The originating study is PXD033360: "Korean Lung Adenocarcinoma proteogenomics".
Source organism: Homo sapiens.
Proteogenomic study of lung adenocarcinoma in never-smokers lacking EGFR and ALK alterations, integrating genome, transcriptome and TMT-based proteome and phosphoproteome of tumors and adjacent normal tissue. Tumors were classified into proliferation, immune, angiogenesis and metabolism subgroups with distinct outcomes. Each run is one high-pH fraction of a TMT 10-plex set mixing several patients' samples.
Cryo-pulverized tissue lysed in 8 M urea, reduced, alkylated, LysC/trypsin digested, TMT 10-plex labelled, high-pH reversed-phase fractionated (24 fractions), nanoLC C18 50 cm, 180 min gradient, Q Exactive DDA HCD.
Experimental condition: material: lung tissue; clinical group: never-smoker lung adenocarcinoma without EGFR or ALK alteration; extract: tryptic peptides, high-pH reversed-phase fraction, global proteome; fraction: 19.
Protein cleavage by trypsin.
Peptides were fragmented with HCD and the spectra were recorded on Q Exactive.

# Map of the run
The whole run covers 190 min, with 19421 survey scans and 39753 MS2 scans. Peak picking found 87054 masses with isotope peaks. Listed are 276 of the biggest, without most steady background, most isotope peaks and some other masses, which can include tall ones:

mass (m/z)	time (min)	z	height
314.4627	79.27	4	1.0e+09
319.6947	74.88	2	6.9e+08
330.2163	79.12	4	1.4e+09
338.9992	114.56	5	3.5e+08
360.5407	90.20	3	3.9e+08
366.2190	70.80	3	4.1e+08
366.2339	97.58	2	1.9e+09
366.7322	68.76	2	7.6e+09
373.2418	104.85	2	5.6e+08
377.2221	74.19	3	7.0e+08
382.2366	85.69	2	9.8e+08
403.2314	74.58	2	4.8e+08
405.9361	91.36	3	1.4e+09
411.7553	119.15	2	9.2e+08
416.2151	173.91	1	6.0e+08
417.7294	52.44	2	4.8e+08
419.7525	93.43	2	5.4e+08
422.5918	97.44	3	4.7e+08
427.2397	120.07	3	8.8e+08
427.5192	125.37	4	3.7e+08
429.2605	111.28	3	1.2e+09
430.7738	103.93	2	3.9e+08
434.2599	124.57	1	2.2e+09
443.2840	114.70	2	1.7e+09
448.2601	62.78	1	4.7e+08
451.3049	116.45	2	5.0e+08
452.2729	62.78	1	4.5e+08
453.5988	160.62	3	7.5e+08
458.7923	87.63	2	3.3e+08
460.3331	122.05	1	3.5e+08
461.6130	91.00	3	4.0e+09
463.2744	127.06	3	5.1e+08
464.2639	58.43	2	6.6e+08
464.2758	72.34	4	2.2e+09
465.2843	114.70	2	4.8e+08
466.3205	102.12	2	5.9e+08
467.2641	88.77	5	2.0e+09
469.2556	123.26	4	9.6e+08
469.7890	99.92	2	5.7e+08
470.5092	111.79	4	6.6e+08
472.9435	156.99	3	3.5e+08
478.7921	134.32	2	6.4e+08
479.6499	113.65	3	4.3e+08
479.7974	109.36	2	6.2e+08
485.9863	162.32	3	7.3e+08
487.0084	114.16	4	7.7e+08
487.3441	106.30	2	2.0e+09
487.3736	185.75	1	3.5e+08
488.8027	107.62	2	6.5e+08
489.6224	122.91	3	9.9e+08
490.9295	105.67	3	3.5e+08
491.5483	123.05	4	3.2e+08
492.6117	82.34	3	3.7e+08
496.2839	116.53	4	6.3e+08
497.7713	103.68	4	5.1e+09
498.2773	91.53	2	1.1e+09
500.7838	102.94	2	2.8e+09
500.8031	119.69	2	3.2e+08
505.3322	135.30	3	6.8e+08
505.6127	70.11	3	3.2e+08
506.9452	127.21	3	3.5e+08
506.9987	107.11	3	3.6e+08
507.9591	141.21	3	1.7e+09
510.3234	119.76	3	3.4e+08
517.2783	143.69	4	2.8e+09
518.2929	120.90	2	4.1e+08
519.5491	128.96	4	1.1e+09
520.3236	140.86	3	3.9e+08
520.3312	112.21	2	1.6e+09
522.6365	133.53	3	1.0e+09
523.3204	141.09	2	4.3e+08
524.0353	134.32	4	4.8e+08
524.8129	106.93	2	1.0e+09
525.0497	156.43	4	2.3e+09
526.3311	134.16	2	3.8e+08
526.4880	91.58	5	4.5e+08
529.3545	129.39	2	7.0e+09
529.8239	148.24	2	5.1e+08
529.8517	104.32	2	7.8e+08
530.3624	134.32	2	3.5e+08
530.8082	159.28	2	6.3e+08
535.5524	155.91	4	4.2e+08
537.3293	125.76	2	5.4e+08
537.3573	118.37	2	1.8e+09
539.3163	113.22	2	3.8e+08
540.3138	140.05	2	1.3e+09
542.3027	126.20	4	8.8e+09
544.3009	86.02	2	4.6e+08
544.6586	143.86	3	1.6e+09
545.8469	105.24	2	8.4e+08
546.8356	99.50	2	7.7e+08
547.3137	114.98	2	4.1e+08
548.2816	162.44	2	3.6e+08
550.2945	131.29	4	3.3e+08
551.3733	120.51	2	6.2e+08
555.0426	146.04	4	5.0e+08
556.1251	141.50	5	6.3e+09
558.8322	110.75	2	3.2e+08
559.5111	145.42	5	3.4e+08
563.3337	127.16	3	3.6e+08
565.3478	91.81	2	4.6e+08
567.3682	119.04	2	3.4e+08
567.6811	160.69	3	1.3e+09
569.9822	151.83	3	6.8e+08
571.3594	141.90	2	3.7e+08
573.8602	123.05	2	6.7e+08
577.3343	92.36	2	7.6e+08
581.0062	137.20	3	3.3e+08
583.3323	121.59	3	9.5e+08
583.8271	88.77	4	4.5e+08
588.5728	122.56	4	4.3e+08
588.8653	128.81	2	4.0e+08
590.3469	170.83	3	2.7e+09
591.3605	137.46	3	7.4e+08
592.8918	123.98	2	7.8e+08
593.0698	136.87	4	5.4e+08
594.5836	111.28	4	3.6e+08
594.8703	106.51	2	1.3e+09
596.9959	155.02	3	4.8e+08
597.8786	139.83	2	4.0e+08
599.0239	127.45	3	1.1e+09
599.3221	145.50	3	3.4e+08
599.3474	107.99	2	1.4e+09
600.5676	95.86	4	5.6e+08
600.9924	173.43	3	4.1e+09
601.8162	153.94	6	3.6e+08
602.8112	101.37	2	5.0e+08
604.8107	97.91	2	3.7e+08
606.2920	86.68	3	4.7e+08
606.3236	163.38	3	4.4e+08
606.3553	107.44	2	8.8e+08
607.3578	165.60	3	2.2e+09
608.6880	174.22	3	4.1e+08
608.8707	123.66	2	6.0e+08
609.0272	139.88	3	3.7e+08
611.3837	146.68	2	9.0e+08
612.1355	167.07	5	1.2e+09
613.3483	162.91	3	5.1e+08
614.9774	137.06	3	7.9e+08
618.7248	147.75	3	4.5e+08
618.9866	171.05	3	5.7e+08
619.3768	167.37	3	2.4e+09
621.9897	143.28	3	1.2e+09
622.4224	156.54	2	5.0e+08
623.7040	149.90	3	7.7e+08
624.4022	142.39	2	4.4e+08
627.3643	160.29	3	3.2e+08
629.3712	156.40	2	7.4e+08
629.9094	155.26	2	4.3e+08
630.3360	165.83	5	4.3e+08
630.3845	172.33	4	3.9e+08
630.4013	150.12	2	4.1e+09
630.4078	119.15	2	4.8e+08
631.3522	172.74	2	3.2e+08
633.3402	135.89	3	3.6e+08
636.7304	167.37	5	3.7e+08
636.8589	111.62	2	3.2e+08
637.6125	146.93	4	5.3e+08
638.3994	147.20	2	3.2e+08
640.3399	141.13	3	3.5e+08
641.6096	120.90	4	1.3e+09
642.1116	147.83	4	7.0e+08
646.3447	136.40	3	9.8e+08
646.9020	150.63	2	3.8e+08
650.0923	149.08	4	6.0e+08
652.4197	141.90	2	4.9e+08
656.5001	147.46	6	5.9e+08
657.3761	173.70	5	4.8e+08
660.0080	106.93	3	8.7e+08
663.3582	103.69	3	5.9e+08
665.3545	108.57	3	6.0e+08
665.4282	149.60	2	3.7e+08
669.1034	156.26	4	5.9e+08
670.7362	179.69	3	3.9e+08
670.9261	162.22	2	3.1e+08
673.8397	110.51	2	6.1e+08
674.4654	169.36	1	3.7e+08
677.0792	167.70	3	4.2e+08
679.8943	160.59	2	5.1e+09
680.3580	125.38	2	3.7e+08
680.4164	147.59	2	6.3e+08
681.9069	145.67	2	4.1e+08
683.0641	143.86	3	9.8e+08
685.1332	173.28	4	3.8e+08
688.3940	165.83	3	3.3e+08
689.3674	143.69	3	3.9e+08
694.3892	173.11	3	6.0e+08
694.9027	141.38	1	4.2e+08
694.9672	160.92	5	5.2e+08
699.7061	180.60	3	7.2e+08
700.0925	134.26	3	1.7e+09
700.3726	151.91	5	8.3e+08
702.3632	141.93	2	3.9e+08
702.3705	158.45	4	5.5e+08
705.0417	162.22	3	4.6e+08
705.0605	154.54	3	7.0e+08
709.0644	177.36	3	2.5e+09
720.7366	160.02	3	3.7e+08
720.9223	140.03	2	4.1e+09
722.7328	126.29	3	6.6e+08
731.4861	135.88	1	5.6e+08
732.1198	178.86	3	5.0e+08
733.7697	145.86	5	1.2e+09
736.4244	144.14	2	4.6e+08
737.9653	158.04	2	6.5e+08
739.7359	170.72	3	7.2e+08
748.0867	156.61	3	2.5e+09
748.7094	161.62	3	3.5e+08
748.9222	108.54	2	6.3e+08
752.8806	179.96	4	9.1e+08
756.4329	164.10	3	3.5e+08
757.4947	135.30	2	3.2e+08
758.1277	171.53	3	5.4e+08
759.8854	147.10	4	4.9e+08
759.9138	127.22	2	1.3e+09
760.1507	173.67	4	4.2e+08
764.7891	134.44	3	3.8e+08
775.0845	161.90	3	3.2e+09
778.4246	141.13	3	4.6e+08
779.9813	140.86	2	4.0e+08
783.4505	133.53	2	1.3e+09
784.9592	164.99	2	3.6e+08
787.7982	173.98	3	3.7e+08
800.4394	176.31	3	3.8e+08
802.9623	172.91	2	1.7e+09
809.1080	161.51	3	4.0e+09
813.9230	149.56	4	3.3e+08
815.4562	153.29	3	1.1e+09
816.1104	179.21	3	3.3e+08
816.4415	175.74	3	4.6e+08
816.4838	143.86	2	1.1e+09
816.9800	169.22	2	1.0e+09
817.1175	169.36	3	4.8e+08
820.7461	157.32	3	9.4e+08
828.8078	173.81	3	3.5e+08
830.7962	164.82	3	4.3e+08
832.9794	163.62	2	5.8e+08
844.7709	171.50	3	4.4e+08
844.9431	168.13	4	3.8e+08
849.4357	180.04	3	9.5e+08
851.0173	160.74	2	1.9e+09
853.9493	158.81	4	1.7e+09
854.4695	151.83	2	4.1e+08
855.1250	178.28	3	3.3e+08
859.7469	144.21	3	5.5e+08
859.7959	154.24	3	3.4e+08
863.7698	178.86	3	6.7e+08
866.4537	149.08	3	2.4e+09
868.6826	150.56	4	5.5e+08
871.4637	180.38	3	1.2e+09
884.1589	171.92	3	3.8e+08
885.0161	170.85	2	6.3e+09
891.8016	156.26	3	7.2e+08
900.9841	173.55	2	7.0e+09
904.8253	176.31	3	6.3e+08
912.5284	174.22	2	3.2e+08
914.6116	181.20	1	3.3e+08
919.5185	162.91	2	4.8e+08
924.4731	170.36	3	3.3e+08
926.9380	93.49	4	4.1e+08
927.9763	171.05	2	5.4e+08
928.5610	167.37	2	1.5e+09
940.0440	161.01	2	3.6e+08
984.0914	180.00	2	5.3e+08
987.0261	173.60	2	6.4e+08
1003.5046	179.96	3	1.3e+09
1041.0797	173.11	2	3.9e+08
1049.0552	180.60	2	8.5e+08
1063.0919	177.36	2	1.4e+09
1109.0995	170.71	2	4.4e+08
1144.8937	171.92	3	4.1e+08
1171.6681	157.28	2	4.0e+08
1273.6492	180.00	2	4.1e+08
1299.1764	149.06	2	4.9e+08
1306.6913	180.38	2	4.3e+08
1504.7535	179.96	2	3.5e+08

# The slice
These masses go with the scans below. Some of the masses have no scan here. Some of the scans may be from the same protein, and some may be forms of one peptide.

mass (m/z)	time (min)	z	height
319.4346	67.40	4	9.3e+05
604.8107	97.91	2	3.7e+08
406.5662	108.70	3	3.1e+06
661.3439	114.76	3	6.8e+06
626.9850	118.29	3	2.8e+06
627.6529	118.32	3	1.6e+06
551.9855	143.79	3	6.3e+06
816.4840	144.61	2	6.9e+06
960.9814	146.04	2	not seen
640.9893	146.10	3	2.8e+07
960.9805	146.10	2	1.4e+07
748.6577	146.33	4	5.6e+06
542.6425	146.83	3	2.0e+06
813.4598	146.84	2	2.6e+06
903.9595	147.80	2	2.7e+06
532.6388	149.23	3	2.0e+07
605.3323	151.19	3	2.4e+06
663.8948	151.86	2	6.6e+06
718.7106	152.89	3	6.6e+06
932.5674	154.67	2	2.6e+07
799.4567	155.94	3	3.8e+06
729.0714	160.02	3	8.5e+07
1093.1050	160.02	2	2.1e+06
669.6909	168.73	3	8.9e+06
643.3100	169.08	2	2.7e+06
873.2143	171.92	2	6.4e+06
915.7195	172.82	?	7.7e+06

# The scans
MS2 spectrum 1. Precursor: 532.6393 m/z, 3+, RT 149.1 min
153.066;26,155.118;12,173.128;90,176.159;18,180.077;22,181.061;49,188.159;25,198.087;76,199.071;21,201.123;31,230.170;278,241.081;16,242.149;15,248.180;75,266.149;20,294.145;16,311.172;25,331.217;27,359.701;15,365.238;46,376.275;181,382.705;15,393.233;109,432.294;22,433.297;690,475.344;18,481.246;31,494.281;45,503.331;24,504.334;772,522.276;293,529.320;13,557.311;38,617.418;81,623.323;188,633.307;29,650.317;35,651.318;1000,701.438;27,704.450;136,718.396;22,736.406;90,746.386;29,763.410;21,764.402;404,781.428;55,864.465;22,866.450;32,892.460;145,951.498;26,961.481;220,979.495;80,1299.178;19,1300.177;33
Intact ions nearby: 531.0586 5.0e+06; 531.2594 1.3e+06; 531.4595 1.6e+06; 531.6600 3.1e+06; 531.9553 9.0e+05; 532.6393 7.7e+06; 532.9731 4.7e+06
Marked peaks: b(3) at 651.32 | y(3) at 504.33 | y(2) at 433.30 | b(4) at 764.40 | b(2) at 522.28 | whole tag at 230.17 | b(6)-18 at 961.48 | a(3) at 623.32 | y(1) at 376.28 | b(5) at 892.46 | y(5) at 704.45 | b(1) at 393.23 | a(4) at 736.41 | SL-28 internal at 173.13 | y(4) at 617.42 | b(6) at 979.50 | a(1) at 365.24 | a(2) at 494.28 | SL internal at 201.12 | b(4)-18 at 746.39 | b(3)-18 at 633.31 | a(6) at 951.50 | a(5) at 864.47 | LQ internal at 242.15
Suggested sequence: (+229.16)-YEELQSLAGK(+229.16) [almost certain, 99%]
Protein: Keratin, type II cytoskeletal 8 (KRT8, P05787) (or a close relative)

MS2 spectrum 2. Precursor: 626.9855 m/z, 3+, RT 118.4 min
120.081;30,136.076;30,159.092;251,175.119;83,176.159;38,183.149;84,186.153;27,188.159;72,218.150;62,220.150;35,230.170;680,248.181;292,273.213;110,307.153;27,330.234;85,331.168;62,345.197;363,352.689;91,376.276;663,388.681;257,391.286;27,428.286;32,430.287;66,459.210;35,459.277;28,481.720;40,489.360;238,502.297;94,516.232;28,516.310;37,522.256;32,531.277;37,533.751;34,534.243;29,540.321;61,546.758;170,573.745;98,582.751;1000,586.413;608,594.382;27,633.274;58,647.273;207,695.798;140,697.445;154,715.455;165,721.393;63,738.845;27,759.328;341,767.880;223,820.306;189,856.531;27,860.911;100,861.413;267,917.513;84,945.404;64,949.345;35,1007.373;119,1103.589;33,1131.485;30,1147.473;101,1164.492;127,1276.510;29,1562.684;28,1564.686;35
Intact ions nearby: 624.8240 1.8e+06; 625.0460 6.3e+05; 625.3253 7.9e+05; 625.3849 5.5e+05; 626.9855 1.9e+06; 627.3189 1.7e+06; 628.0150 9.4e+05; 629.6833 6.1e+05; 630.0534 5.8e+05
Marked peaks: b(7)^2 at 582.75 | whole tag at 230.17 | y(1) at 376.28 | y(3) at 586.41 | b(1) at 345.20 | b(4)-17 at 759.33 | b(4)^2 at 388.68 | W immonium at 159.09 | y(2) at 489.36 | y(10)^2 at 767.88 | b(8)^2 at 647.27 | y(4) at 715.46 | y(4)-18 at 697.45 | b(9)^2 at 695.80 | b(7) at 1164.49 | b(7)-17 at 1147.47 | b(7)-18^2 at 573.75 | y(6) at 917.51 | b(5)-17 at 945.40 | b(3)^2 at 331.17 | b(5)^2 at 481.72 | y(7) at 1103.59 | b(8)-17 at 1276.51 | b(6)-18^2 at 516.23
Suggested sequence: (+229.16)-DC(+57.02)RDWSDEPIK(+229.16) [highly likely, 85%] / (+229.16)-DC(+57.02)RDWSDEPLK(+229.16) [less likely, 10%]
Leucine and isoleucine cannot be told apart here.
Protein: Low-density lipoprotein receptor (LDLR, P01130) (or a close relative)

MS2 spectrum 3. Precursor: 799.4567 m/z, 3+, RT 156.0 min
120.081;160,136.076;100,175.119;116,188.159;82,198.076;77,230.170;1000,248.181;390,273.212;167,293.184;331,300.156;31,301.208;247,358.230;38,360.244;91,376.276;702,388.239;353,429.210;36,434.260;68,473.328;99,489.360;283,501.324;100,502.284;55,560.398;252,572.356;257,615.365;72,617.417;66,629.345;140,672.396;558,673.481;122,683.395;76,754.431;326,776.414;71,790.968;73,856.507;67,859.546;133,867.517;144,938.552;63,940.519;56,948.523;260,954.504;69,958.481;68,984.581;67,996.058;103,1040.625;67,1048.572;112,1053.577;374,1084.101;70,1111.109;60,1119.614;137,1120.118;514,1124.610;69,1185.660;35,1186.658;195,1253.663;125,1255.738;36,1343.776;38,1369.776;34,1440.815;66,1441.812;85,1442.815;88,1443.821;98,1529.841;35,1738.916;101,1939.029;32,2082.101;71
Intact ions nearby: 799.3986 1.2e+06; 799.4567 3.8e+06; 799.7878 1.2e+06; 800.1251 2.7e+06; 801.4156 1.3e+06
Marked peaks: whole tag at 230.17 | y(1) at 376.28 | y(10)^2 at 672.40 | b(9) at 1053.58 | b(2) at 388.24 | b(6) at 754.43 | y(2) at 489.36 | y(16)^2 at 948.52 | y(8)^2 at 572.36 | y(3) at 560.40 | b(1) at 301.21 | a(1) at 273.21 | b(7) at 867.52 | y(6) at 859.55 | b(11) at 1253.66 | y(4) at 673.48 | y(18)^2 at 1048.57 | y(17)-18^2 at 996.06 | b(3) at 501.32 | a(3) at 473.33 | a(2) at 360.24 | b(5) at 683.40 | b(17)^2 at 954.50 | b(10) at 1124.61 | b(8) at 938.55 | y(10) at 1343.78 | y(12) at 1529.84 | IAD internal at 300.16
Suggested sequence: (+229.16)-ASLE(-18.01)AAIADAEQRGELAIK(+229.16) [highly likely, 85%] / something else [less likely, 15%]
Protein: Keratin, type II cytoskeletal 8 (KRT8, P05787) (or a close relative)

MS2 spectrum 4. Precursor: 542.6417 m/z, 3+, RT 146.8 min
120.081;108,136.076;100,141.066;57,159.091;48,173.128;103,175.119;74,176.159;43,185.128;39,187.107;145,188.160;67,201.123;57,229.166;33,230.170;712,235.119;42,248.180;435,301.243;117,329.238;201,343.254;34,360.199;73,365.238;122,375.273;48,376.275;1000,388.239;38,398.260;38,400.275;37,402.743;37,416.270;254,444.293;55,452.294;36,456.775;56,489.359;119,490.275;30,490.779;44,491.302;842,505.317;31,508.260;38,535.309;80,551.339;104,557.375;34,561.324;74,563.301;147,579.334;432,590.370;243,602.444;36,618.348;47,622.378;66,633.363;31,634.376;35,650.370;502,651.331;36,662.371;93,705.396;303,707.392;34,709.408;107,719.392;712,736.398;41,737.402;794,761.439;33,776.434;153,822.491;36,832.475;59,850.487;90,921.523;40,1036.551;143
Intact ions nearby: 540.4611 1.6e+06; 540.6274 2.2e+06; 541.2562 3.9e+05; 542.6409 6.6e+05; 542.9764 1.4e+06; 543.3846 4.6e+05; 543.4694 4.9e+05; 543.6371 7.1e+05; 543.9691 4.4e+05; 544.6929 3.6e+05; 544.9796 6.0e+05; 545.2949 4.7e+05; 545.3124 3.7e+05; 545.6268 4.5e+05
Marked peaks: y(1) at 376.28 | y(2) at 491.30 | b(5) at 737.40 | b(5)-18 at 719.39 | whole tag at 230.17 | b(4) at 650.37 | b(3) at 579.33 | y(4) at 705.40 | b(2) at 416.27 | y(3) at 590.37 | b(1) at 329.24 | y(5) at 776.43 | b(8) at 1036.55 | a(1) at 301.24 | a(5) at 709.41 | a(3) at 551.34 | SL-28 internal at 173.13 | Y immonium at 136.08 | b(6) at 850.49 | b(3)-18 at 561.32 | a(4) at 622.38 | b(6)-18 at 832.48 | SL internal at 201.12 | b(7) at 921.52 | LA internal at 185.13 | b(2)-18 at 398.26 | a(6) at 822.49
Suggested sequence: (+229.16)-VSYASLADVDK(+229.16) [almost certain, 99%]
Protein: Mitochondrial 10-formyltetrahydrofolate dehydrogenase (ALDH1L2, Q3SY69)

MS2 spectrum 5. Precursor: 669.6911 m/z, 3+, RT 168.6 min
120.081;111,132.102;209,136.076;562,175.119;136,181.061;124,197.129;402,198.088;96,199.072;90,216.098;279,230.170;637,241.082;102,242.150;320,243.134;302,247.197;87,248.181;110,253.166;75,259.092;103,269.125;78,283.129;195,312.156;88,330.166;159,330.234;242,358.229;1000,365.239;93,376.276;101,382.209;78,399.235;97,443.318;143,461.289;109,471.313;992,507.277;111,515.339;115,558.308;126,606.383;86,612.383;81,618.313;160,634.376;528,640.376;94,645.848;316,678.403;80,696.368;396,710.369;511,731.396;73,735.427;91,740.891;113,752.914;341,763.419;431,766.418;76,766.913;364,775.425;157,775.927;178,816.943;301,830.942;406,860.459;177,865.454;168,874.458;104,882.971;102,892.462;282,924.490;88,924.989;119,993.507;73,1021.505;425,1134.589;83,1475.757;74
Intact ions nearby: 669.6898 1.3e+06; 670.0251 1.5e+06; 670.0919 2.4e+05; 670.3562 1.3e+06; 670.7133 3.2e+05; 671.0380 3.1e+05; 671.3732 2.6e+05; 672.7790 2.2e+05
Marked peaks: b(1) at 358.23 | b(2) at 471.31 | whole tag at 230.17 | Y immonium at 136.08 | b(3) at 634.38 | b(9)^2 at 710.37 | b(4) at 763.42 | b(6) at 1021.51 | b(11)^2 at 830.94 | b(10)^2 at 766.91 | y(2)-18 at 242.15 | b(8)^2 at 645.85 | y(2)-17 at 243.13 | b(5) at 892.46 | QS internal at 216.10 | a(1) at 330.23 | y(1) at 132.10 | b(12)-18^2 at 865.45 | y(3)-17 at 330.17 | a(2) at 443.32 | y(9)^2 at 558.31 | b(12)^2 at 874.46 | EE internal at 259.09 | EE-18 internal at 241.08 | EIR internal at 399.24 | QS-18 internal at 198.09 | a(4) at 735.43 | a(3) at 606.38 | b(7) at 1134.59 | a(6) at 993.51
Suggested sequence: (+229.16)-QLYEEEIRELQSQI [almost certain, 99%]
Protein: Keratin, type II cytoskeletal 8 (KRT8, P05787) (or a close relative)

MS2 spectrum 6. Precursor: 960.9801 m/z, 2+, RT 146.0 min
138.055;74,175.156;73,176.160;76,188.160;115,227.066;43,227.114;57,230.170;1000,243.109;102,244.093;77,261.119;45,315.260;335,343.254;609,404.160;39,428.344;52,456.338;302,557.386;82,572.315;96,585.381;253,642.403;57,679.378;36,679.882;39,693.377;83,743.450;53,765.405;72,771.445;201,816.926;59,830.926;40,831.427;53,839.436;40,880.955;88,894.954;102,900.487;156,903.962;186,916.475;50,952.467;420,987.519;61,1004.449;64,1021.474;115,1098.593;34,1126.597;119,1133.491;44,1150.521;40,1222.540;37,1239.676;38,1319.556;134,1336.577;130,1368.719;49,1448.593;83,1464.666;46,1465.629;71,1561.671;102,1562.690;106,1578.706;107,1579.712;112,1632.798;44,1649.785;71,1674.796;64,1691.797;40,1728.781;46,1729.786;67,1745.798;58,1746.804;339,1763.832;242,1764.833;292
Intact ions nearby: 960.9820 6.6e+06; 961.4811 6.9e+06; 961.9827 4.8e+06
Marked peaks: whole tag at 230.17 | b(1) at 343.25 | precursor-17^2 at 952.47 | a(1) at 315.26 | b(2) at 456.34 | b(3) at 585.38 | b(5) at 771.45 | b(6) at 900.49 | y(12)-17 at 1319.56 | y(12) at 1336.58 | b(8)-17 at 1126.60 | y(9) at 1021.47 | y(14) iso1 at 1579.71 | y(14) at 1578.71 | b(14)^2 at 894.95 | y(2)-18 at 243.11 | y(14)-17 at 1561.67 | b(8)^2 at 572.32 | y(13)-17 at 1448.59 | b(10)^2 at 693.38 | a(3) at 557.39 | y(2)-17 at 244.09 | b(12)^2 at 765.41 | y(13) at 1465.63 | y(9)-17 at 1004.45 | b(7) at 987.52 | b(4) at 642.40 | b(13)^2 iso1 at 831.43 | a(5) at 743.45 | a(2) at 428.34 | b(10)-17 at 1368.72 | y(2) at 261.12 | y(10)-17 at 1133.49 | y(10) at 1150.52 | b(13)^2 at 830.93 | SGMQ internal at 404.16 | b(9)-17 at 1239.68
Suggested sequence: (+229.16)-LLEGEESRLESGMQN [almost certain, 99%]
Protein: Keratin, type II cytoskeletal 8 (KRT8, P05787) (or a close relative)

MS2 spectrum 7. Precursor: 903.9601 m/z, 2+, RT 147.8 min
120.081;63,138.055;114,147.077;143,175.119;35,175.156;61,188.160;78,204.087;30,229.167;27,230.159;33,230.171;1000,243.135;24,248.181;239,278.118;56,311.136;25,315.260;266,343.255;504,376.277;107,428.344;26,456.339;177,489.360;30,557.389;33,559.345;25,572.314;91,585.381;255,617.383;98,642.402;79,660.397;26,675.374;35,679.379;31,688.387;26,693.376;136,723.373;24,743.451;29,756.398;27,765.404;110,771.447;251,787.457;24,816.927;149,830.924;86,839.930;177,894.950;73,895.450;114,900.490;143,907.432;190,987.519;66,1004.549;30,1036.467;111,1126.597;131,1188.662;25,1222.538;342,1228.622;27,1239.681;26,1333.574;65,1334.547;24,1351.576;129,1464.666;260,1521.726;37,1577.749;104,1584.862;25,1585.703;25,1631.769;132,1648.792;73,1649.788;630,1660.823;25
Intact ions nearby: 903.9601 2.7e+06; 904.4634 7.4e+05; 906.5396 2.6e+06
Compared with scan 6, the neutral mass is about 114.04 Da lighter. Shared peaks include scan 6's b(4), b(5), b(6), b(7), b(8)^2, b(10)^2, b(12)^2 and b(13)^2. Shifted by that mass: that scan's y(2) to 147.08 (y(1) here), y(9) to 907.43 (y(8) here), y(10) to 1036.47 (y(9) here), y(12) to 1222.54 (y(11) here), y(13) to 1351.58 (y(12) here).
Marked peaks: whole tag at 230.17 | b(1) at 343.26 | y(11) at 1222.54 | a(1) at 315.26 | y(13) at 1464.67 | b(3) at 585.38 | b(5) at 771.45 | y(8) at 907.43 | b(2) at 456.34 | y(1) at 147.08 | b(6) at 900.49 | b(10)^2 at 693.38 | b(8)-17 at 1126.60 | y(12) at 1351.58 | precursor-17^2 at 895.45 | y(9) at 1036.47 | b(12)^2 at 765.40 | b(8)^2 at 572.31 | b(13)^2 at 830.92 | b(4) at 642.40 | precursor-18^2 at 894.95 | b(7) at 987.52 | y(12)-18 at 1333.57 | y(2) at 278.12 | a(3) at 557.39 | a(5) at 743.45 | b(12)-18^2 at 756.40 | b(9)-17 at 1239.68 | a(2) at 428.34 | y(12)-17 at 1334.55 | LE internal at 243.14
Suggested sequence: (+229.16)-LLEGEESRLESGMQ [almost certain, 99%]
Protein: Keratin, type II cytoskeletal 8 (KRT8, P05787) (or a close relative)

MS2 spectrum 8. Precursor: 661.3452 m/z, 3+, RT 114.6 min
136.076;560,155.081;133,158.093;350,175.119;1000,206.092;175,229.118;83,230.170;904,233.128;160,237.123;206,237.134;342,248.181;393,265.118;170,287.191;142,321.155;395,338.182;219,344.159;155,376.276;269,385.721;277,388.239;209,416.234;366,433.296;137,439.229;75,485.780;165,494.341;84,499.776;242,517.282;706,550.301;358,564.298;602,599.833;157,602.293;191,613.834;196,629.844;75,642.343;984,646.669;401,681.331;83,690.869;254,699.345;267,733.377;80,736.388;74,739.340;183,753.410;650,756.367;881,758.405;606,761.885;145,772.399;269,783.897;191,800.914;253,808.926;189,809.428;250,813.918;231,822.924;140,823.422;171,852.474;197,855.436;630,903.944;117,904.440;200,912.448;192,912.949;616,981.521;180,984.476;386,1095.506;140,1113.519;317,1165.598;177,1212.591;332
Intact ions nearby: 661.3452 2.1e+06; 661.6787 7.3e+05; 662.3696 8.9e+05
Marked peaks: y(1) at 175.12 | b(10)^2 at 642.34 | whole tag at 230.17 | y(6) at 756.37 | b(3) at 517.28 | b(5)-17 at 753.41 | y(7) at 855.44 | b(8)^2 at 564.30 | Y immonium at 136.08 | y(2)-17 at 321.16 | y(8) at 984.48 | b(2) at 416.23 | y(1)-17 at 158.09 | y(10) at 1212.59 | y(9) at 1113.52 | b(5)^2 at 385.72 | b(12)^2 at 772.40 | y(5) at 699.35 | b(11)^2 at 690.87 | b(7)^2 at 499.78 | b(13)-18^2 at 813.92 | y(2) at 338.18 | a(2) at 388.24 | YT-28 internal at 237.12 | b(6)-17 at 852.47 | b(9)^2 at 613.83 | y(13)^2 at 783.90 | y(4) at 602.29 | y(6)-17 at 739.34 | b(7)-17 at 981.52 | b(13)^2 iso1 at 823.42 | YT internal at 265.12 | b(1) at 287.19 | y(9)-18 at 1095.51 | b(13)^2 at 822.92 | GP internal at 155.08 | y(5)-18 at 681.33 | VE internal at 229.12 | y(12)^2 at 733.38 | y(3) at 439.23
Suggested sequence: (+229.16)-GETPRVEEVGPYTYR [almost certain, 99%]
Protein: Lysosome membrane protein 2 (SCARB2, Q14108)

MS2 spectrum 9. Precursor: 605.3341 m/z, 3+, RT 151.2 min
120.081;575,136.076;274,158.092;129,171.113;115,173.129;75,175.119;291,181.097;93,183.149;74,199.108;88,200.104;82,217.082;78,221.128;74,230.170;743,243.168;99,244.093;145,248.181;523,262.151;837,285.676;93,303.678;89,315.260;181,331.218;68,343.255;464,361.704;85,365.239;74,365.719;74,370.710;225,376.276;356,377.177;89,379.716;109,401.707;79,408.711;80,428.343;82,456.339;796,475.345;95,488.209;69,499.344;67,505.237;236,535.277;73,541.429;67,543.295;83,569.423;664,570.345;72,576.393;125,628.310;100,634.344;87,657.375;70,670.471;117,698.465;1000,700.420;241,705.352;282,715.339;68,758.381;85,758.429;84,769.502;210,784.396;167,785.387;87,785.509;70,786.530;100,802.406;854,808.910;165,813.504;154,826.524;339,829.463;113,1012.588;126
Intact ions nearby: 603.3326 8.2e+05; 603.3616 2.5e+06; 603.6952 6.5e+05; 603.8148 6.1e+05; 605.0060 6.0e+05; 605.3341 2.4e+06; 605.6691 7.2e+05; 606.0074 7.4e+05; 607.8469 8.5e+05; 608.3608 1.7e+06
Marked peaks: b(4) at 698.47 | y(7) at 802.41 | y(2) at 262.15 | b(2) at 456.34 | whole tag at 230.17 | b(3) at 569.42 | b(1) at 343.26 | b(6) at 826.52 | y(1) at 175.12 | y(6) at 705.35 | y(4) at 505.24 | b(5) at 769.50 | a(1) at 315.26 | y(7)-18 at 784.40 | QD internal at 244.09 | y(1)-17 at 158.09 | b(8) at 1012.59 | a(4) at 670.47 | PT-28 internal at 171.11 | PT-18 internal at 181.10 | y(3) at 377.18 | PT internal at 199.11 | y(7)-17 at 785.39 | a(2) at 428.34 | AGA internal at 200.10 | y(7)^2 at 401.71 | y(4)-17 at 488.21 | a(3) at 541.43
Suggested sequence: (+229.16)-LLLEAGADPTVQDSR [almost certain, 99%]
Protein: tRNA endonuclease ANKZF1 (ANKZF1, Q9H8Y5)

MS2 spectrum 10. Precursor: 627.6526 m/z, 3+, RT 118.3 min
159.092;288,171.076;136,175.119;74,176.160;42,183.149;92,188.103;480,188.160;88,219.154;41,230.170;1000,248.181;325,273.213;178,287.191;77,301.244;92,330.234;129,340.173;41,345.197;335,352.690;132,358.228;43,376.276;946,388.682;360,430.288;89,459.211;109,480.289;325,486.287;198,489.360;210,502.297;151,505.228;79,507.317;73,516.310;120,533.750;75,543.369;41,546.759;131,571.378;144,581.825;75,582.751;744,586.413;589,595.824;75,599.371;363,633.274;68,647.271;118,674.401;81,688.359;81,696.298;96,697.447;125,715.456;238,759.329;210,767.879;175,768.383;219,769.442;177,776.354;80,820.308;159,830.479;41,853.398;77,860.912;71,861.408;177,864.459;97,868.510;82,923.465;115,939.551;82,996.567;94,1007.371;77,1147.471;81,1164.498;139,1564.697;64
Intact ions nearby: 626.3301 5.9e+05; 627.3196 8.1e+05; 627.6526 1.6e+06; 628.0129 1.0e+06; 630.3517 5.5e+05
Marked peaks: whole tag at 230.17 | y(1) at 376.28 | b(7)^2 at 582.75 | y(3) at 586.41 | b(4)^2 at 388.68 | b(1) at 345.20 | W immonium at 159.09 | y(4) at 715.46 | y(10)^2 iso1 at 768.38 | y(2) at 489.36 | b(4)-17 at 759.33 | y(10)^2 at 767.88 | b(7) at 1164.50 | y(4)-18 at 697.45 | b(8)^2 at 647.27 | b(7)-17 at 1147.47 | b(4) at 776.35 | b(2) at 505.23 | y(4)^2 at 358.23 | y(5) at 830.48
Suggested sequence: (+229.16)-DC(+57.02)RDWSDEPIK(+229.16) isolated at M+2 [highly likely, 85%] / (+229.16)-DC(+57.02)RDWSDEPLK(+229.16) isolated at M+2 [less likely, 10%]
Leucine and isoleucine cannot be told apart here.
Protein: Low-density lipoprotein receptor (LDLR, P01130) (or a close relative)

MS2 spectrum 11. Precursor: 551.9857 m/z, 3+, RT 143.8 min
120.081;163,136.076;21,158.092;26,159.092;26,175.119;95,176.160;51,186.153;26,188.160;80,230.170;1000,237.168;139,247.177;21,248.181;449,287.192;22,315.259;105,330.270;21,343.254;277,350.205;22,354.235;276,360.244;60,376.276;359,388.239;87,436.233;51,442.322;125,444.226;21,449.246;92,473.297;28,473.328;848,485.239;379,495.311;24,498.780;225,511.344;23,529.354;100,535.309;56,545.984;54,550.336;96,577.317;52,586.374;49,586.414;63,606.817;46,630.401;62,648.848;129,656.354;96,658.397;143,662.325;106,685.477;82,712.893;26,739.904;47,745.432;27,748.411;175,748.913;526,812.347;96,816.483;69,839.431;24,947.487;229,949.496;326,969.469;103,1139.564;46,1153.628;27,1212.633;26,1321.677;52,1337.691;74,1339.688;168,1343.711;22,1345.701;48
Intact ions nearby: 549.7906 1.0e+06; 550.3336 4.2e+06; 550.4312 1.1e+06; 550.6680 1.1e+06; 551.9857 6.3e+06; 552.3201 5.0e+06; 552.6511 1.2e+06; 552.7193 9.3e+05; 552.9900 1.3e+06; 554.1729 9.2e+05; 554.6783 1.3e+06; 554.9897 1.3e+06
Marked peaks: whole tag at 230.17 | y(2) at 473.33 | y(1) at 376.28 | b(1) at 343.25 | y(7)^2 at 498.78 | b(4) at 658.40 | y(2)^2 at 237.17 | b(2) at 442.32 | a(1) at 315.26 | b(7) at 969.47 | b(3) at 529.35 | y(10)^2 at 656.35 | y(4) at 685.48 | y(3) at 586.41 | a(4) at 630.40 | precursor-18^3 at 545.98 | y(9)^2 at 606.82 | b(5) at 745.43 | y(9) at 1212.63 | b(3)-18 at 511.34
Suggested sequence: (+229.16)-LVSESSDVLPK(+229.16) with a sodium ion in place of a proton (+21.982 Da) (unlocalised) [highly likely, 90%]
Protein: Keratin, type II cytoskeletal 8 (KRT8, P05787) (or a close relative)

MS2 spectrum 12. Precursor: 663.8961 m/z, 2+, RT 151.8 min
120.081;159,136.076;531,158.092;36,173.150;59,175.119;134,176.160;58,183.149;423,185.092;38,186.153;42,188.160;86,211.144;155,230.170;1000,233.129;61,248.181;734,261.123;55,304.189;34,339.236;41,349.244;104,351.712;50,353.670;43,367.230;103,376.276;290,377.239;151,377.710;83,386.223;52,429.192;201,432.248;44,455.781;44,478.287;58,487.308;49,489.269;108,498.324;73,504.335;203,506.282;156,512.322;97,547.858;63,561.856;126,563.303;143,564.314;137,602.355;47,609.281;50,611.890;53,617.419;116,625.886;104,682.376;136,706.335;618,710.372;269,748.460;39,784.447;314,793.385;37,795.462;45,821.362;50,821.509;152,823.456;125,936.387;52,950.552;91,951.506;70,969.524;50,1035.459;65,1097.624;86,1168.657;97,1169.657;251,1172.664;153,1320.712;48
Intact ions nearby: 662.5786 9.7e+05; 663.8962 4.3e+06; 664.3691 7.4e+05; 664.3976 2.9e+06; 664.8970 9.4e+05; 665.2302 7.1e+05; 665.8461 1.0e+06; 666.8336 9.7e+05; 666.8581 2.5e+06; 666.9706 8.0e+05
Marked peaks: whole tag at 230.17 | y(1) at 376.28 | b(4) at 710.37 | y(2) at 504.34 | F immonium at 120.08 | b(2) at 506.28 | y(5) at 821.51 | b(1) at 377.24 | b(3) at 563.30 | a(4) at 682.38 | b(5) at 823.46 | y(3) at 617.42 | a(1) at 349.24 | y(6) at 950.55 | b(6) at 951.51 | a(2) at 478.29 | y(2)-17 at 487.31 | a(5) at 795.46
Suggested sequence: (+229.16)-FEGFIQK(+229.16) [almost certain, 99%]
Protein: Mitochondrial 10-formyltetrahydrofolate dehydrogenase (ALDH1L2, Q3SY69)

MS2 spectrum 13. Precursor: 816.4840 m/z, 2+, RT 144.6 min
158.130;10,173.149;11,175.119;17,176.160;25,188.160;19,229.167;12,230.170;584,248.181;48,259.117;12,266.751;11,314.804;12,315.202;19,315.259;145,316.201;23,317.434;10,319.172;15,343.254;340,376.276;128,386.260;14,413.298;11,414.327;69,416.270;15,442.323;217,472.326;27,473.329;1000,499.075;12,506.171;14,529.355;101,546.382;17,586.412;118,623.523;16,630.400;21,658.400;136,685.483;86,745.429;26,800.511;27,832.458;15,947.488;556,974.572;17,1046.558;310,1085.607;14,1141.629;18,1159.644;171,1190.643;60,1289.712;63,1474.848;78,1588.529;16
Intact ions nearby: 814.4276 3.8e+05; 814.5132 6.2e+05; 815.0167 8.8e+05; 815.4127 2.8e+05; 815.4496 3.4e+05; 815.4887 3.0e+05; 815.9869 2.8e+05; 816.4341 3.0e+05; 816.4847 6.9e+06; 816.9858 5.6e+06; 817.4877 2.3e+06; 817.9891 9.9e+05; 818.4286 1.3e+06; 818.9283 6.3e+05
Relative to scan 11, the neutral mass is about 21.98 Da lighter. Shared peaks include scan 11's b(2), b(3), b(4), b(5), y(1), y(2), y(3) and y(4). Shifted by that mass: scan 11's b(7) to 947.49, y(9) to 1190.64.
Marked peaks: y(2) at 473.33 | whole tag at 230.17 | b(7) at 947.49 | b(1) at 343.25 | b(8) at 1046.56 | b(2) at 442.32 | b(9) at 1159.64 | a(1) at 315.26 | b(4) at 658.40 | y(1) at 376.28 | y(3) at 586.41 | b(3) at 529.36 | y(4) at 685.48 | a(2) at 414.33 | y(10) at 1289.71 | y(9) at 1190.64 | y(5) at 800.51 | b(5) at 745.43 | a(4) at 630.40 | b(9)-18 at 1141.63 | y(7) at 974.57 | b(6) at 832.46 | y(8)-18 at 1085.61
Suggested sequence: (+229.16)-LVSESSDVLPK(+229.16) [almost certain, 99%]
Protein: Keratin, type II cytoskeletal 8 (KRT8, P05787) (or a close relative)

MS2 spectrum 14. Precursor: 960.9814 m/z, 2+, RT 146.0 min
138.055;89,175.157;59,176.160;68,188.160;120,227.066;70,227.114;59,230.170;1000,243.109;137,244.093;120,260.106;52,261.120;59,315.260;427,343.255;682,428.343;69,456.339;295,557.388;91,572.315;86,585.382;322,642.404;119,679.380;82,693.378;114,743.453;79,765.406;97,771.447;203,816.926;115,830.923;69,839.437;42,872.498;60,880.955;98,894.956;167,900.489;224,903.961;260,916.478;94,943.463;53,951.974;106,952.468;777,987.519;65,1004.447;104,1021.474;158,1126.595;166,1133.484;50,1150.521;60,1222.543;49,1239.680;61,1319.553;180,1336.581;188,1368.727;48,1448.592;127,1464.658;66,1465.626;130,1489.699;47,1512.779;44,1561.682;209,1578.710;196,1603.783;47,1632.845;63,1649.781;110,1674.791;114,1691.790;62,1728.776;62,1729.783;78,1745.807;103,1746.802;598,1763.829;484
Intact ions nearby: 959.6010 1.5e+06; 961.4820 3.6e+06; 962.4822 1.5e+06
The same precursor as scan 6 and at about the same time. Recurring here: that scan's b(13)^2, b(14)^2, y(2), y(9), y(10), y(12), y(13) and y(14).
Marked peaks: whole tag at 230.17 | precursor-17^2 at 952.47 | b(1) at 343.26 | a(1) at 315.26 | b(3) at 585.38 | b(2) at 456.34 | b(6) at 900.49 | y(14)-17 at 1561.68 | b(5) at 771.45 | y(14) at 1578.71 | y(12) at 1336.58 | y(12)-17 at 1319.55 | b(14)^2 at 894.96 | b(8)-17 at 1126.60 | y(9) at 1021.47 | y(2)-18 at 243.11 | y(13) at 1465.63 | y(13)-17 at 1448.59 | y(2)-17 at 244.09 | b(4) at 642.40 | b(10)^2 at 693.38 | precursor-18^2 at 951.97 | y(9)-17 at 1004.45 | b(12)^2 at 765.41 | a(3) at 557.39 | b(8)^2 at 572.32 | a(5) at 743.45 | b(13)^2 at 830.92 | a(2) at 428.34 | b(7) at 987.52 | b(9)-17 at 1239.68 | y(10) at 1150.52 | a(6) at 872.50 | y(2) at 261.12 | MQ internal at 260.11 | y(10)-17 at 1133.48 | b(10)-17 at 1368.73 | b(12)-17 at 1512.78
Suggested sequence: (+229.16)-LLEGEESRLESGMQN [almost certain, 99%]
Protein: Keratin, type II cytoskeletal 8 (KRT8, P05787) (or a close relative)

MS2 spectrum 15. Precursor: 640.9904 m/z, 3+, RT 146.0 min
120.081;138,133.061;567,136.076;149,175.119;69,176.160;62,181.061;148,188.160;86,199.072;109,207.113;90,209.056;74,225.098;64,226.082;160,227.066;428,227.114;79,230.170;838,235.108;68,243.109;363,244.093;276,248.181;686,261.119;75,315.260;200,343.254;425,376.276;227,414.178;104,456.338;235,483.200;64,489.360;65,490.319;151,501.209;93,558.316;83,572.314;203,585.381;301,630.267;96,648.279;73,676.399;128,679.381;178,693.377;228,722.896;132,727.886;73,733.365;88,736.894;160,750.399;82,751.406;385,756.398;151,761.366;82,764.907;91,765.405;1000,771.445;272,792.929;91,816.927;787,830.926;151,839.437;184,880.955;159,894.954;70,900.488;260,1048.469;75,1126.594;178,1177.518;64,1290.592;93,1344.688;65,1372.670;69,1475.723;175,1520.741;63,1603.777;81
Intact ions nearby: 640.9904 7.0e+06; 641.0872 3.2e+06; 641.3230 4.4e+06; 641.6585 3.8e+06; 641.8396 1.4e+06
The same neutral mass as scan 14, at another charge and at about the same time. The peaks in common include that scan's b(5), b(6), b(8)^2, b(10)^2, b(12)^2, b(13)^2, b(14)^2 and y(2).
Marked peaks: b(12)^2 at 765.41 | whole tag at 230.17 | y(1) at 133.06 | b(1) at 343.25 | y(2)-18 at 243.11 | b(3) at 585.38 | y(2)-17 at 244.09 | b(5) at 771.45 | b(6) at 900.49 | b(2) at 456.34 | b(10)^2 at 693.38 | b(8)^2 at 572.31 | a(1) at 315.26 | b(8)-17 at 1126.59 | b(11)^2 at 736.89 | b(13)^2 at 830.93 | b(12)-18^2 at 756.40 | y(2) at 261.12 | b(11)-18^2 at 727.89 | b(14)^2 at 894.95
Suggested sequence: (+229.16)-LLEGEESRLESGMQN [almost certain, 99%]
Protein: Keratin, type II cytoskeletal 8 (KRT8, P05787) (or a close relative)

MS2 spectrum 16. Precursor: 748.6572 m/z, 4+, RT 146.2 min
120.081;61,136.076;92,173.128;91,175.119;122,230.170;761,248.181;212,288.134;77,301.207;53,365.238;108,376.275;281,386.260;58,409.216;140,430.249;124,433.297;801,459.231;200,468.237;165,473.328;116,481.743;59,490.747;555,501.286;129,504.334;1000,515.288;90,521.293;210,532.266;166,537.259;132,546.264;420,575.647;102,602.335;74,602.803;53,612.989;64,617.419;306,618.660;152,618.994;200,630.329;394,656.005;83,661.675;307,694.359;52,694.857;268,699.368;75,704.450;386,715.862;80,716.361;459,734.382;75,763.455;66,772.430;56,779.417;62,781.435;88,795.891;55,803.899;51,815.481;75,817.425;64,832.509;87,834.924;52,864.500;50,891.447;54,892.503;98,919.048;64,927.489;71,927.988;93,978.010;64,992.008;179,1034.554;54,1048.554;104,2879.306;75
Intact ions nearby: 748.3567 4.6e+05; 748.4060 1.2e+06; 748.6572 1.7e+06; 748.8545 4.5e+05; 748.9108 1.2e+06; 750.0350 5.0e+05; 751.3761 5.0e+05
Compared with scan 1, the neutral mass is about 1395.70 Da heavier. The peaks in common include scan 1's y(1), y(2), y(3), y(4) and y(5).
Marked peaks: y(3) at 504.33 | y(2) at 433.30 | whole tag at 230.17 | b(4) at 630.33 | y(5) at 704.45 | y(4) at 617.42 | y(1) at 376.28 | b(3) at 501.29 | b(2) at 430.25 | Y immonium at 136.08 | y(6) at 832.51 | y(6)-17 at 815.48 | a(4) at 602.34 | IK(+229.16)YE internal at 763.46 | y(12)^2 at 919.05 | K(+229.16)YEE internal at 779.42 | b(1) at 301.21
Suggested sequence: (+229.16)-AEAESM(+15.99)YQIK(+229.16)YEELQSLAGK(+229.16) [almost certain, 99%]
Protein: Keratin, type II cytoskeletal 8 (KRT8, P05787) (or a close relative)

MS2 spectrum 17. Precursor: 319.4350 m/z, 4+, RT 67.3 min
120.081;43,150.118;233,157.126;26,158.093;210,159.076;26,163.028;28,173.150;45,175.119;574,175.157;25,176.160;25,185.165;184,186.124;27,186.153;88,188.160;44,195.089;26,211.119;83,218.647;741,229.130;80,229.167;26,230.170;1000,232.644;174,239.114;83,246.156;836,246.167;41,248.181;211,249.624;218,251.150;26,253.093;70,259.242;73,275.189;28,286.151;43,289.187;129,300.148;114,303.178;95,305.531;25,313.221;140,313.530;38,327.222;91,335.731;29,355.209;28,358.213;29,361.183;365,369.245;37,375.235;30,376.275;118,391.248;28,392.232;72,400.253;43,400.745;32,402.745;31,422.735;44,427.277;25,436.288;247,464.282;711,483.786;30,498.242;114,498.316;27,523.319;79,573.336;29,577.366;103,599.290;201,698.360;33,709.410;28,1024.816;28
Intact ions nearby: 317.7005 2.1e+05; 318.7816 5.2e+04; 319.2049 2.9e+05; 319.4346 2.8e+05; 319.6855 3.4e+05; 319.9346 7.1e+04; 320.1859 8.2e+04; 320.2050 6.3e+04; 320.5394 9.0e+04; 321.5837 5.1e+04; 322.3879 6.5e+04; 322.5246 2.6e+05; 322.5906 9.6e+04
Marked peaks: whole tag at 230.17 | y(2) at 246.16 | b(2) at 464.28 | y(1) at 175.12 | y(3) at 361.18 | a(2) at 436.29 | y(4)^2 at 249.62 | y(1)-17 at 158.09 | y(5) at 599.29 | b(2)^2 at 232.64 | b(3)^2 at 289.19 | y(5)^2 at 300.15 | y(4) at 498.24 | b(3) at 577.37 | b(1) at 327.22 | TH internal at 239.11 | TH-28 internal at 211.12 | y(2)-17 at 229.13 | HD internal at 253.09 | y(6) at 698.36 | HL internal at 251.15
Suggested sequence: (+229.16)-PHLVTHDAR [almost certain, 99%]
Protein: Small ribosomal subunit protein eS4, X isoform (RPS4X, P62701) (or a close relative)

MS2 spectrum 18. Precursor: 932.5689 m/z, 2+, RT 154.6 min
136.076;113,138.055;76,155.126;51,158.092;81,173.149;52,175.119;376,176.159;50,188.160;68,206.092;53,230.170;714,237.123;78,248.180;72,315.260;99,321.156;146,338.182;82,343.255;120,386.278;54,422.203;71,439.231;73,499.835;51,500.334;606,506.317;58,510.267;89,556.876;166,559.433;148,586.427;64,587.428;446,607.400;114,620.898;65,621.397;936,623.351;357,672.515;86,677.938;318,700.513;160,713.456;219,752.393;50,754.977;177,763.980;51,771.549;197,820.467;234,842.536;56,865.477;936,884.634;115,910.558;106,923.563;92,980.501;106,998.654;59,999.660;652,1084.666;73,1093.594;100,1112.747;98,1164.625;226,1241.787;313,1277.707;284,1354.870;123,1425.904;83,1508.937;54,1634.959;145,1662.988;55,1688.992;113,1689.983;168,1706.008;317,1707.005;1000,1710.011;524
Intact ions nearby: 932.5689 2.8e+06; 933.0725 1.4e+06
Marked peaks: b(7)^2 at 621.40 | y(7) at 865.48 | whole tag at 230.17 | b(5) at 999.66 | b(1) at 587.43 | y(1) at 175.12 | y(5) at 623.35 | b(8)^2 at 677.94 | b(7) at 1241.79 | y(11) at 1277.71 | y(10) at 1164.63 | b(9)^2 at 713.46 | b(3) at 771.55 | b(10)-18^2 at 754.98 | b(6)^2 at 556.88 | b(2) at 700.51 | a(1) at 559.43 | y(2)-17 at 321.16 | b(8) at 1354.87 | b(4) at 884.63 | Y immonium at 136.08 | y(8) at 980.50 | y(9) at 1093.59 | b(6) at 1112.75 | precursor-18^2 at 923.56 | y(4) at 510.27 | a(2) at 672.52 | b(9) at 1425.90 | y(2) at 338.18 | y(1)-17 at 158.09 | y(3) at 439.23 | y(3)-17 at 422.20 | b(10)-18 at 1508.94 | b(10)^2 at 763.98 | y(6) at 752.39
Suggested sequence: (+229.16)-K(+229.16)LALDIEIATYR [more likely than not, 80%] / (+229.16)-K(+229.16)LALDLEIATYR [less likely, 15%]
Leucine and isoleucine cannot be told apart here.
Protein: Keratin, type II cytoskeletal 8 (KRT8, P05787) (or a close relative)

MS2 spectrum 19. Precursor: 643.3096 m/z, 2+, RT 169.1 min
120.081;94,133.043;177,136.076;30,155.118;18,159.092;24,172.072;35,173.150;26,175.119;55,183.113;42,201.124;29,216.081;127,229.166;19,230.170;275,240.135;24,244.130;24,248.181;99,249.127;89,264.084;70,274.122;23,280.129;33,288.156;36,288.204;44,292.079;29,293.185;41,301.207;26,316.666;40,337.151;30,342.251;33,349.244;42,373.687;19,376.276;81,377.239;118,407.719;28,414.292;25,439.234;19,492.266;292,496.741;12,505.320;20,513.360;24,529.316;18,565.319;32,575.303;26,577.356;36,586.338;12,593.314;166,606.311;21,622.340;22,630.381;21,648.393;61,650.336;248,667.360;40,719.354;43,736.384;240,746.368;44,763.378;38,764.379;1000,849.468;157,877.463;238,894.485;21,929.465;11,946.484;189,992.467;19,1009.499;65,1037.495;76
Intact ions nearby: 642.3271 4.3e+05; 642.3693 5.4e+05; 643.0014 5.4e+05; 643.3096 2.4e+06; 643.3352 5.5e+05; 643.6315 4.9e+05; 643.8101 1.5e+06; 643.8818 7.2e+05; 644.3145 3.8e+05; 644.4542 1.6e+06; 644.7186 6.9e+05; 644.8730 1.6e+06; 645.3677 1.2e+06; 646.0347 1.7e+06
Marked peaks: b(5) at 764.38 | b(2) at 492.27 | whole tag at 230.17 | b(4) at 650.34 | a(5) at 736.38 | b(6) at 877.46 | C(cam) immonium at 133.04 | b(3) at 593.31 | a(6) at 849.47 | b(1) at 377.24 | F immonium at 120.08 | y(2) at 249.13 | b(7) at 1037.50 | C(+57.02)M-28 internal at 264.08 | a(7) at 1009.50 | b(5)-18 at 746.37 | a(1) at 349.24 | GN internal at 172.07 | a(3) at 565.32 | C(+57.02)M internal at 292.08 | b(3)-18 at 575.30 | LC(+57.02) internal at 274.12 | a(4) at 622.34
Suggested sequence: (+229.16)-FDTGNLC(+57.02)MV [almost certain, 99%]
Protein: Small ribosomal subunit protein eS4, X isoform (RPS4X, P62701) (or a close relative)

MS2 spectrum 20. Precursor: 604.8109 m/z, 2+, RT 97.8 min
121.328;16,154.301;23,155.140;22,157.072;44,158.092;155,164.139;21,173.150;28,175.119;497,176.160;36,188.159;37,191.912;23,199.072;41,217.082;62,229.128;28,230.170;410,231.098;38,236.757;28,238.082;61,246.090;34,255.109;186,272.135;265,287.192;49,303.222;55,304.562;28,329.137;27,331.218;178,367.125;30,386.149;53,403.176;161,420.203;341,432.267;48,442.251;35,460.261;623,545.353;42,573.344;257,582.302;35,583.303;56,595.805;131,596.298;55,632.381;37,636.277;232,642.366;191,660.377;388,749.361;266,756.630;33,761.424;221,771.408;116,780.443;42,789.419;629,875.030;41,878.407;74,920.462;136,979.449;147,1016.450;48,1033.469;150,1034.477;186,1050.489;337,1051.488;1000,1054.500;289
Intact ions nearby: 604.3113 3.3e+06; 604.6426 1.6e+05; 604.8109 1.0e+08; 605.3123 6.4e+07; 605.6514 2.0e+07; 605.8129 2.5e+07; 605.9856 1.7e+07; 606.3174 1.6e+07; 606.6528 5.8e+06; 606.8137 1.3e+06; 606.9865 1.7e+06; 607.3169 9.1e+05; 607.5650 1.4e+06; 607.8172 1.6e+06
Marked peaks: b(5) at 789.42 | b(2) at 460.26 | y(1) at 175.12 | whole tag at 230.17 | b(4) at 660.38 | y(3) at 420.20 | y(6) at 749.36 | y(2)-17 at 272.14 | b(3) at 573.34 | y(5) at 636.28 | a(5) at 761.42 | b(4)-18 at 642.37 | b(1) at 331.22 | y(3)-17 at 403.18 | y(1)-17 at 158.09 | b(6) at 920.46 | precursor-18^2 at 595.81 | b(5)-18 at 771.41 | y(7) at 878.41 | SE internal at 217.08 | a(1) at 303.22 | precursor-17^2 at 596.30 | a(2) at 432.27 | a(3) at 545.35 | SE-18 internal at 199.07 | a(4) at 632.38 | b(2)-18 at 442.25 | MN internal at 246.09
Suggested sequence: (+229.16)-TEISEMNR [almost certain, 99%]
Protein: Keratin, type II cytoskeletal 8 (KRT8, P05787) (or a close relative)

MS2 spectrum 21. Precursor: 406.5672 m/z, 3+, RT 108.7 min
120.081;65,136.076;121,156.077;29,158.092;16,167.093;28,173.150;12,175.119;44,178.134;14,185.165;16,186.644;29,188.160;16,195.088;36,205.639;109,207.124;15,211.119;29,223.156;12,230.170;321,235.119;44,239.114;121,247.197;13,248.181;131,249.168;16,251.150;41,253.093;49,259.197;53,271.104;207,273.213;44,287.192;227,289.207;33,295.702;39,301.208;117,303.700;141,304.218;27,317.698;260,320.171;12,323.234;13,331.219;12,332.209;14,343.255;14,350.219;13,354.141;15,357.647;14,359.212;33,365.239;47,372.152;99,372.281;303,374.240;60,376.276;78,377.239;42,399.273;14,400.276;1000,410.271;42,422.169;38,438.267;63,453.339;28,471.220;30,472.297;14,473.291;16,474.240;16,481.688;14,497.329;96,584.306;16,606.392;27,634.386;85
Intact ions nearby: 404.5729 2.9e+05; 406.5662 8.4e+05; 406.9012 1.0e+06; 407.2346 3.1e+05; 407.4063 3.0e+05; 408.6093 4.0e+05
Marked peaks: b(2) at 400.28 | whole tag at 230.17 | a(2) at 372.28 | b(4)^2 at 317.70 | b(1) at 287.19 | y(2) at 271.10 | TH internal at 239.11 | y(3) at 372.15 | b(3) at 497.33 | b(4) at 634.39 | b(5)^2 at 374.24 | a(1) at 259.20 | y(2)-18 at 253.09 | PH internal at 235.12 | HL internal at 251.15 | y(4) at 471.22 | TH-28 internal at 211.12 | a(4) at 606.39 | y(5) at 584.31 | y(3)-18 at 354.14 | PH-28 internal at 207.12 | HLV internal at 350.22 | HL-28 internal at 223.16
Suggested sequence: (+229.16)-GIPHLVTHD [almost certain, 99%]
Protein: Small ribosomal subunit protein eS4, X isoform (RPS4X, P62701) (or a close relative)

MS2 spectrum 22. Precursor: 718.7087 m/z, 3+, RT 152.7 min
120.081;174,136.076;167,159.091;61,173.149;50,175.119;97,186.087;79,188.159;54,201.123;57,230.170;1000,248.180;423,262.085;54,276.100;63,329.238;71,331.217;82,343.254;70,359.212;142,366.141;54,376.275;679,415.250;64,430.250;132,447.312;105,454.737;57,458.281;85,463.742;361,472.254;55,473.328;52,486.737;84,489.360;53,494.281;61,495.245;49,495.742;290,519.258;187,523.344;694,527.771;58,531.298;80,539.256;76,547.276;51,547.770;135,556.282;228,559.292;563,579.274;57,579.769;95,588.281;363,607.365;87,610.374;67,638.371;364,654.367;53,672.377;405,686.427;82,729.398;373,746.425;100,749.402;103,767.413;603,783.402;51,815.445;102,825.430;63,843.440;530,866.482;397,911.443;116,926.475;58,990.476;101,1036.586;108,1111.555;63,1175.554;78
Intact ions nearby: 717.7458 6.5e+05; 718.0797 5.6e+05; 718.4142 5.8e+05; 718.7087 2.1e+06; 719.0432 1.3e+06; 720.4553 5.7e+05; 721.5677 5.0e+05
Marked peaks: whole tag at 230.17 | y(2) at 523.34 | y(1) at 376.28 | y(4) at 767.41 | b(3) at 559.29 | b(6) at 843.44 | b(4) at 672.38 | y(5) at 866.48 | b(5) at 729.40 | y(3) at 638.37 | F immonium at 120.08 | b(1) at 359.21 | b(2) at 430.25 | y(7) at 1036.59 | y(4)-18 at 749.40 | a(6) at 815.45 | b(7) at 990.48 | a(1) at 331.22 | a(3) at 531.30 | QG internal at 186.09 | b(9) at 1175.55 | M(+15.99)Q internal at 276.10 | b(6)-18 at 825.43 | b(9)-64 at 1111.56 | b(7)-64 at 926.48 | NM(+15.99) internal at 262.09 | b(4)-18 at 654.37
Suggested sequence: (+229.16)-EAELGNM(+15.99)QGLVEDFK(+229.16) [almost certain, 99%]
Protein: Keratin, type II cytoskeletal 8 (KRT8, P05787) (or a close relative)

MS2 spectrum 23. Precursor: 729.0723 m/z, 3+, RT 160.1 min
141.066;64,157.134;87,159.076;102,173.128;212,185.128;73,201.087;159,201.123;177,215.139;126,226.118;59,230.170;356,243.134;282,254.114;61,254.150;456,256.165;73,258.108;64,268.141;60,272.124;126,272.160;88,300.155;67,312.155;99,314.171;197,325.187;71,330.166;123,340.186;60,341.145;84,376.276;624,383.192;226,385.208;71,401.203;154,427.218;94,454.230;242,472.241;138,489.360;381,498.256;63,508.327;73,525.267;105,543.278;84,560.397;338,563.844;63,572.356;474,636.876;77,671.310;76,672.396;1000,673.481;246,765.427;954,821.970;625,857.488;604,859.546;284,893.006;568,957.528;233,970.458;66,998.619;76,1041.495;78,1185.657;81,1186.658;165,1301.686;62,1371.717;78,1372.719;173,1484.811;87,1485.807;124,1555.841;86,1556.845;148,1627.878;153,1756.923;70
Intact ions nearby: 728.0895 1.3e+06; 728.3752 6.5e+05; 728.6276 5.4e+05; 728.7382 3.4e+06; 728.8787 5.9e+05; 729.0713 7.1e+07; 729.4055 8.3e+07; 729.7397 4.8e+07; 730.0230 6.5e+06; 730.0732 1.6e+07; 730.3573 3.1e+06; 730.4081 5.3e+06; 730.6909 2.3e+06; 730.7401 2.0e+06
Against scan 3, the neutral mass is about 211.15 Da lighter. Shared peaks include scan 3's y(1), y(2), y(3), y(4), y(6), y(8)^2 and y(10)^2. Shifted by that mass: that scan's b(5) to 472.24, b(6) to 543.28.
Marked peaks: y(10)^2 at 672.40 | y(12)^2 at 765.43 | y(13)^2 at 821.97 | y(1) at 376.28 | y(14)^2 at 857.49 | y(15)^2 at 893.01 | y(8)^2 at 572.36 | b(3)-18 at 254.15 | y(2) at 489.36 | whole tag at 230.17 | y(3) at 560.40 | y(6) at 859.55 | LE internal at 243.13 | y(4) at 673.48 | b(5)-18 at 454.23 | y(16)^2 at 957.53 | b(4)-18 at 383.19 | SL-28 internal at 173.13 | LEA internal at 314.17 | SL internal at 201.12 | EA internal at 201.09 | b(4) at 401.20 | b(5) at 472.24 | LE-28 internal at 215.14 | EAA internal at 272.12 | SLE internal at 330.17 | b(6)-18 at 525.27 | b(2) at 159.08 | SLE-18 internal at 312.16 | b(3) at 272.16 | AI-28 internal at 157.13 | b(6) at 543.28 | y(9)^2 at 636.88 | y(7)-17 at 998.62 | y(7)^2 at 508.33 | AI internal at 185.13 | AAI internal at 256.17 | LEAA internal at 385.21 | IAD internal at 300.16 | b(2)-18 at 141.07 | EQ internal at 258.11 | y(8)-17^2 at 563.84 | EAA-18 internal at 254.11
Suggested sequence: ASLEAAIADAEQRGELAIK(+229.16) [almost certain, 99%]
Protein: Keratin, type II cytoskeletal 8 (KRT8, P05787) (or a close relative)

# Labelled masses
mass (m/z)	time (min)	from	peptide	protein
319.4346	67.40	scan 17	(+229.16)-PHLVTHDAR	RPS4X (or a close relative)
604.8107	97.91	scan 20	(+229.16)-TEISEMNR	KRT8 (or a close relative)
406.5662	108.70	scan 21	(+229.16)-GIPHLVTHD	RPS4X (or a close relative)
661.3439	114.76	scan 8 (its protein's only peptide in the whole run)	(+229.16)-GETPRVEEVGPYTYR	SCARB2 (rests on one peptide)
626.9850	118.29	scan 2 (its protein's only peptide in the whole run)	(+229.16)-DC(+57.02)RDWSDEPIK(+229.16)	LDLR (or a close relative) (rests on one peptide)
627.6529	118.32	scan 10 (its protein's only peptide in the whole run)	(+229.16)-DC(+57.02)RDWSDEPIK(+229.16) isolated at M+2	LDLR (or a close relative) (rests on one peptide)
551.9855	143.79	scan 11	(+229.16)-LVSESSDVLPK(+229.16) with a sodium ion in place of a proton (+21.982 Da) (unlocalised)	KRT8 (or a close relative)
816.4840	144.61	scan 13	(+229.16)-LVSESSDVLPK(+229.16)	KRT8 (or a close relative)
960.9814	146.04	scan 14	(+229.16)-LLEGEESRLESGMQN	KRT8 (or a close relative)
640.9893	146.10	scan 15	(+229.16)-LLEGEESRLESGMQN	KRT8 (or a close relative)
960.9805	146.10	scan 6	(+229.16)-LLEGEESRLESGMQN	KRT8 (or a close relative)
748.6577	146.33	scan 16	(+229.16)-AEAESM(+15.99)YQIK(+229.16)YEELQSLAGK(+229.16)	KRT8 (or a close relative)
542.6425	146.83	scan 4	(+229.16)-VSYASLADVDK(+229.16)	ALDH1L2
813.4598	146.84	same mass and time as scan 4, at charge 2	(+229.16)-VSYASLADVDK(+229.16)	ALDH1L2
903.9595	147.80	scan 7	(+229.16)-LLEGEESRLESGMQ	KRT8 (or a close relative)
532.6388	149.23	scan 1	(+229.16)-YEELQSLAGK(+229.16)	KRT8 (or a close relative)
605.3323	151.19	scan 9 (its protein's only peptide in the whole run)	(+229.16)-LLLEAGADPTVQDSR	ANKZF1 (rests on one peptide)
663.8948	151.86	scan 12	(+229.16)-FEGFIQK(+229.16)	ALDH1L2
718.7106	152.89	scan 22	(+229.16)-EAELGNM(+15.99)QGLVEDFK(+229.16)	KRT8 (or a close relative)
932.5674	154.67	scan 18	(+229.16)-K(+229.16)LALDIEIATYR (I or L uncertain)	KRT8 (or a close relative)
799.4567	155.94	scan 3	(+229.16)-ASLE(-18.01)AAIADAEQRGELAIK(+229.16)	KRT8 (or a close relative)
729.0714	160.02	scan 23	ASLEAAIADAEQRGELAIK(+229.16)	KRT8 (or a close relative)
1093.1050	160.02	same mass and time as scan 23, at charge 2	ASLEAAIADAEQRGELAIK(+229.16)	KRT8 (or a close relative)
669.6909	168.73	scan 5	(+229.16)-QLYEEEIRELQSQI	KRT8 (or a close relative)
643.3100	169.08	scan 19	(+229.16)-FDTGNLC(+57.02)MV	RPS4X (or a close relative)
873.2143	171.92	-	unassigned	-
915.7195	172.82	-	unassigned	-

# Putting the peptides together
- Scans 1, 3, 5, 6, 7, 11, 13, 14, 15, 16, 18, 20, 22 and 23: 10 peptides of Keratin, type II cytoskeletal 8 (KRT8, P05787). These scans cover residues 162-176, 226-239, 276-295, 305-312, 329-347, 381-392, 394-408 and 473-483 of its 483 residues. 1 of the peptides could also come from a close relative.
- Scans 4 and 12: 2 peptides of Mitochondrial 10-formyltetrahydrofolate dehydrogenase (ALDH1L2, Q3SY69). These scans cover residues 405-411 and 474-484 of its 923 residues.
- Scans 17, 19 and 21: 3 peptides of Small ribosomal subunit protein eS4, X isoform (RPS4X, P62701). These scans cover residues 135-145 and 175-183 of its 263 residues. Each could also come from a close relative.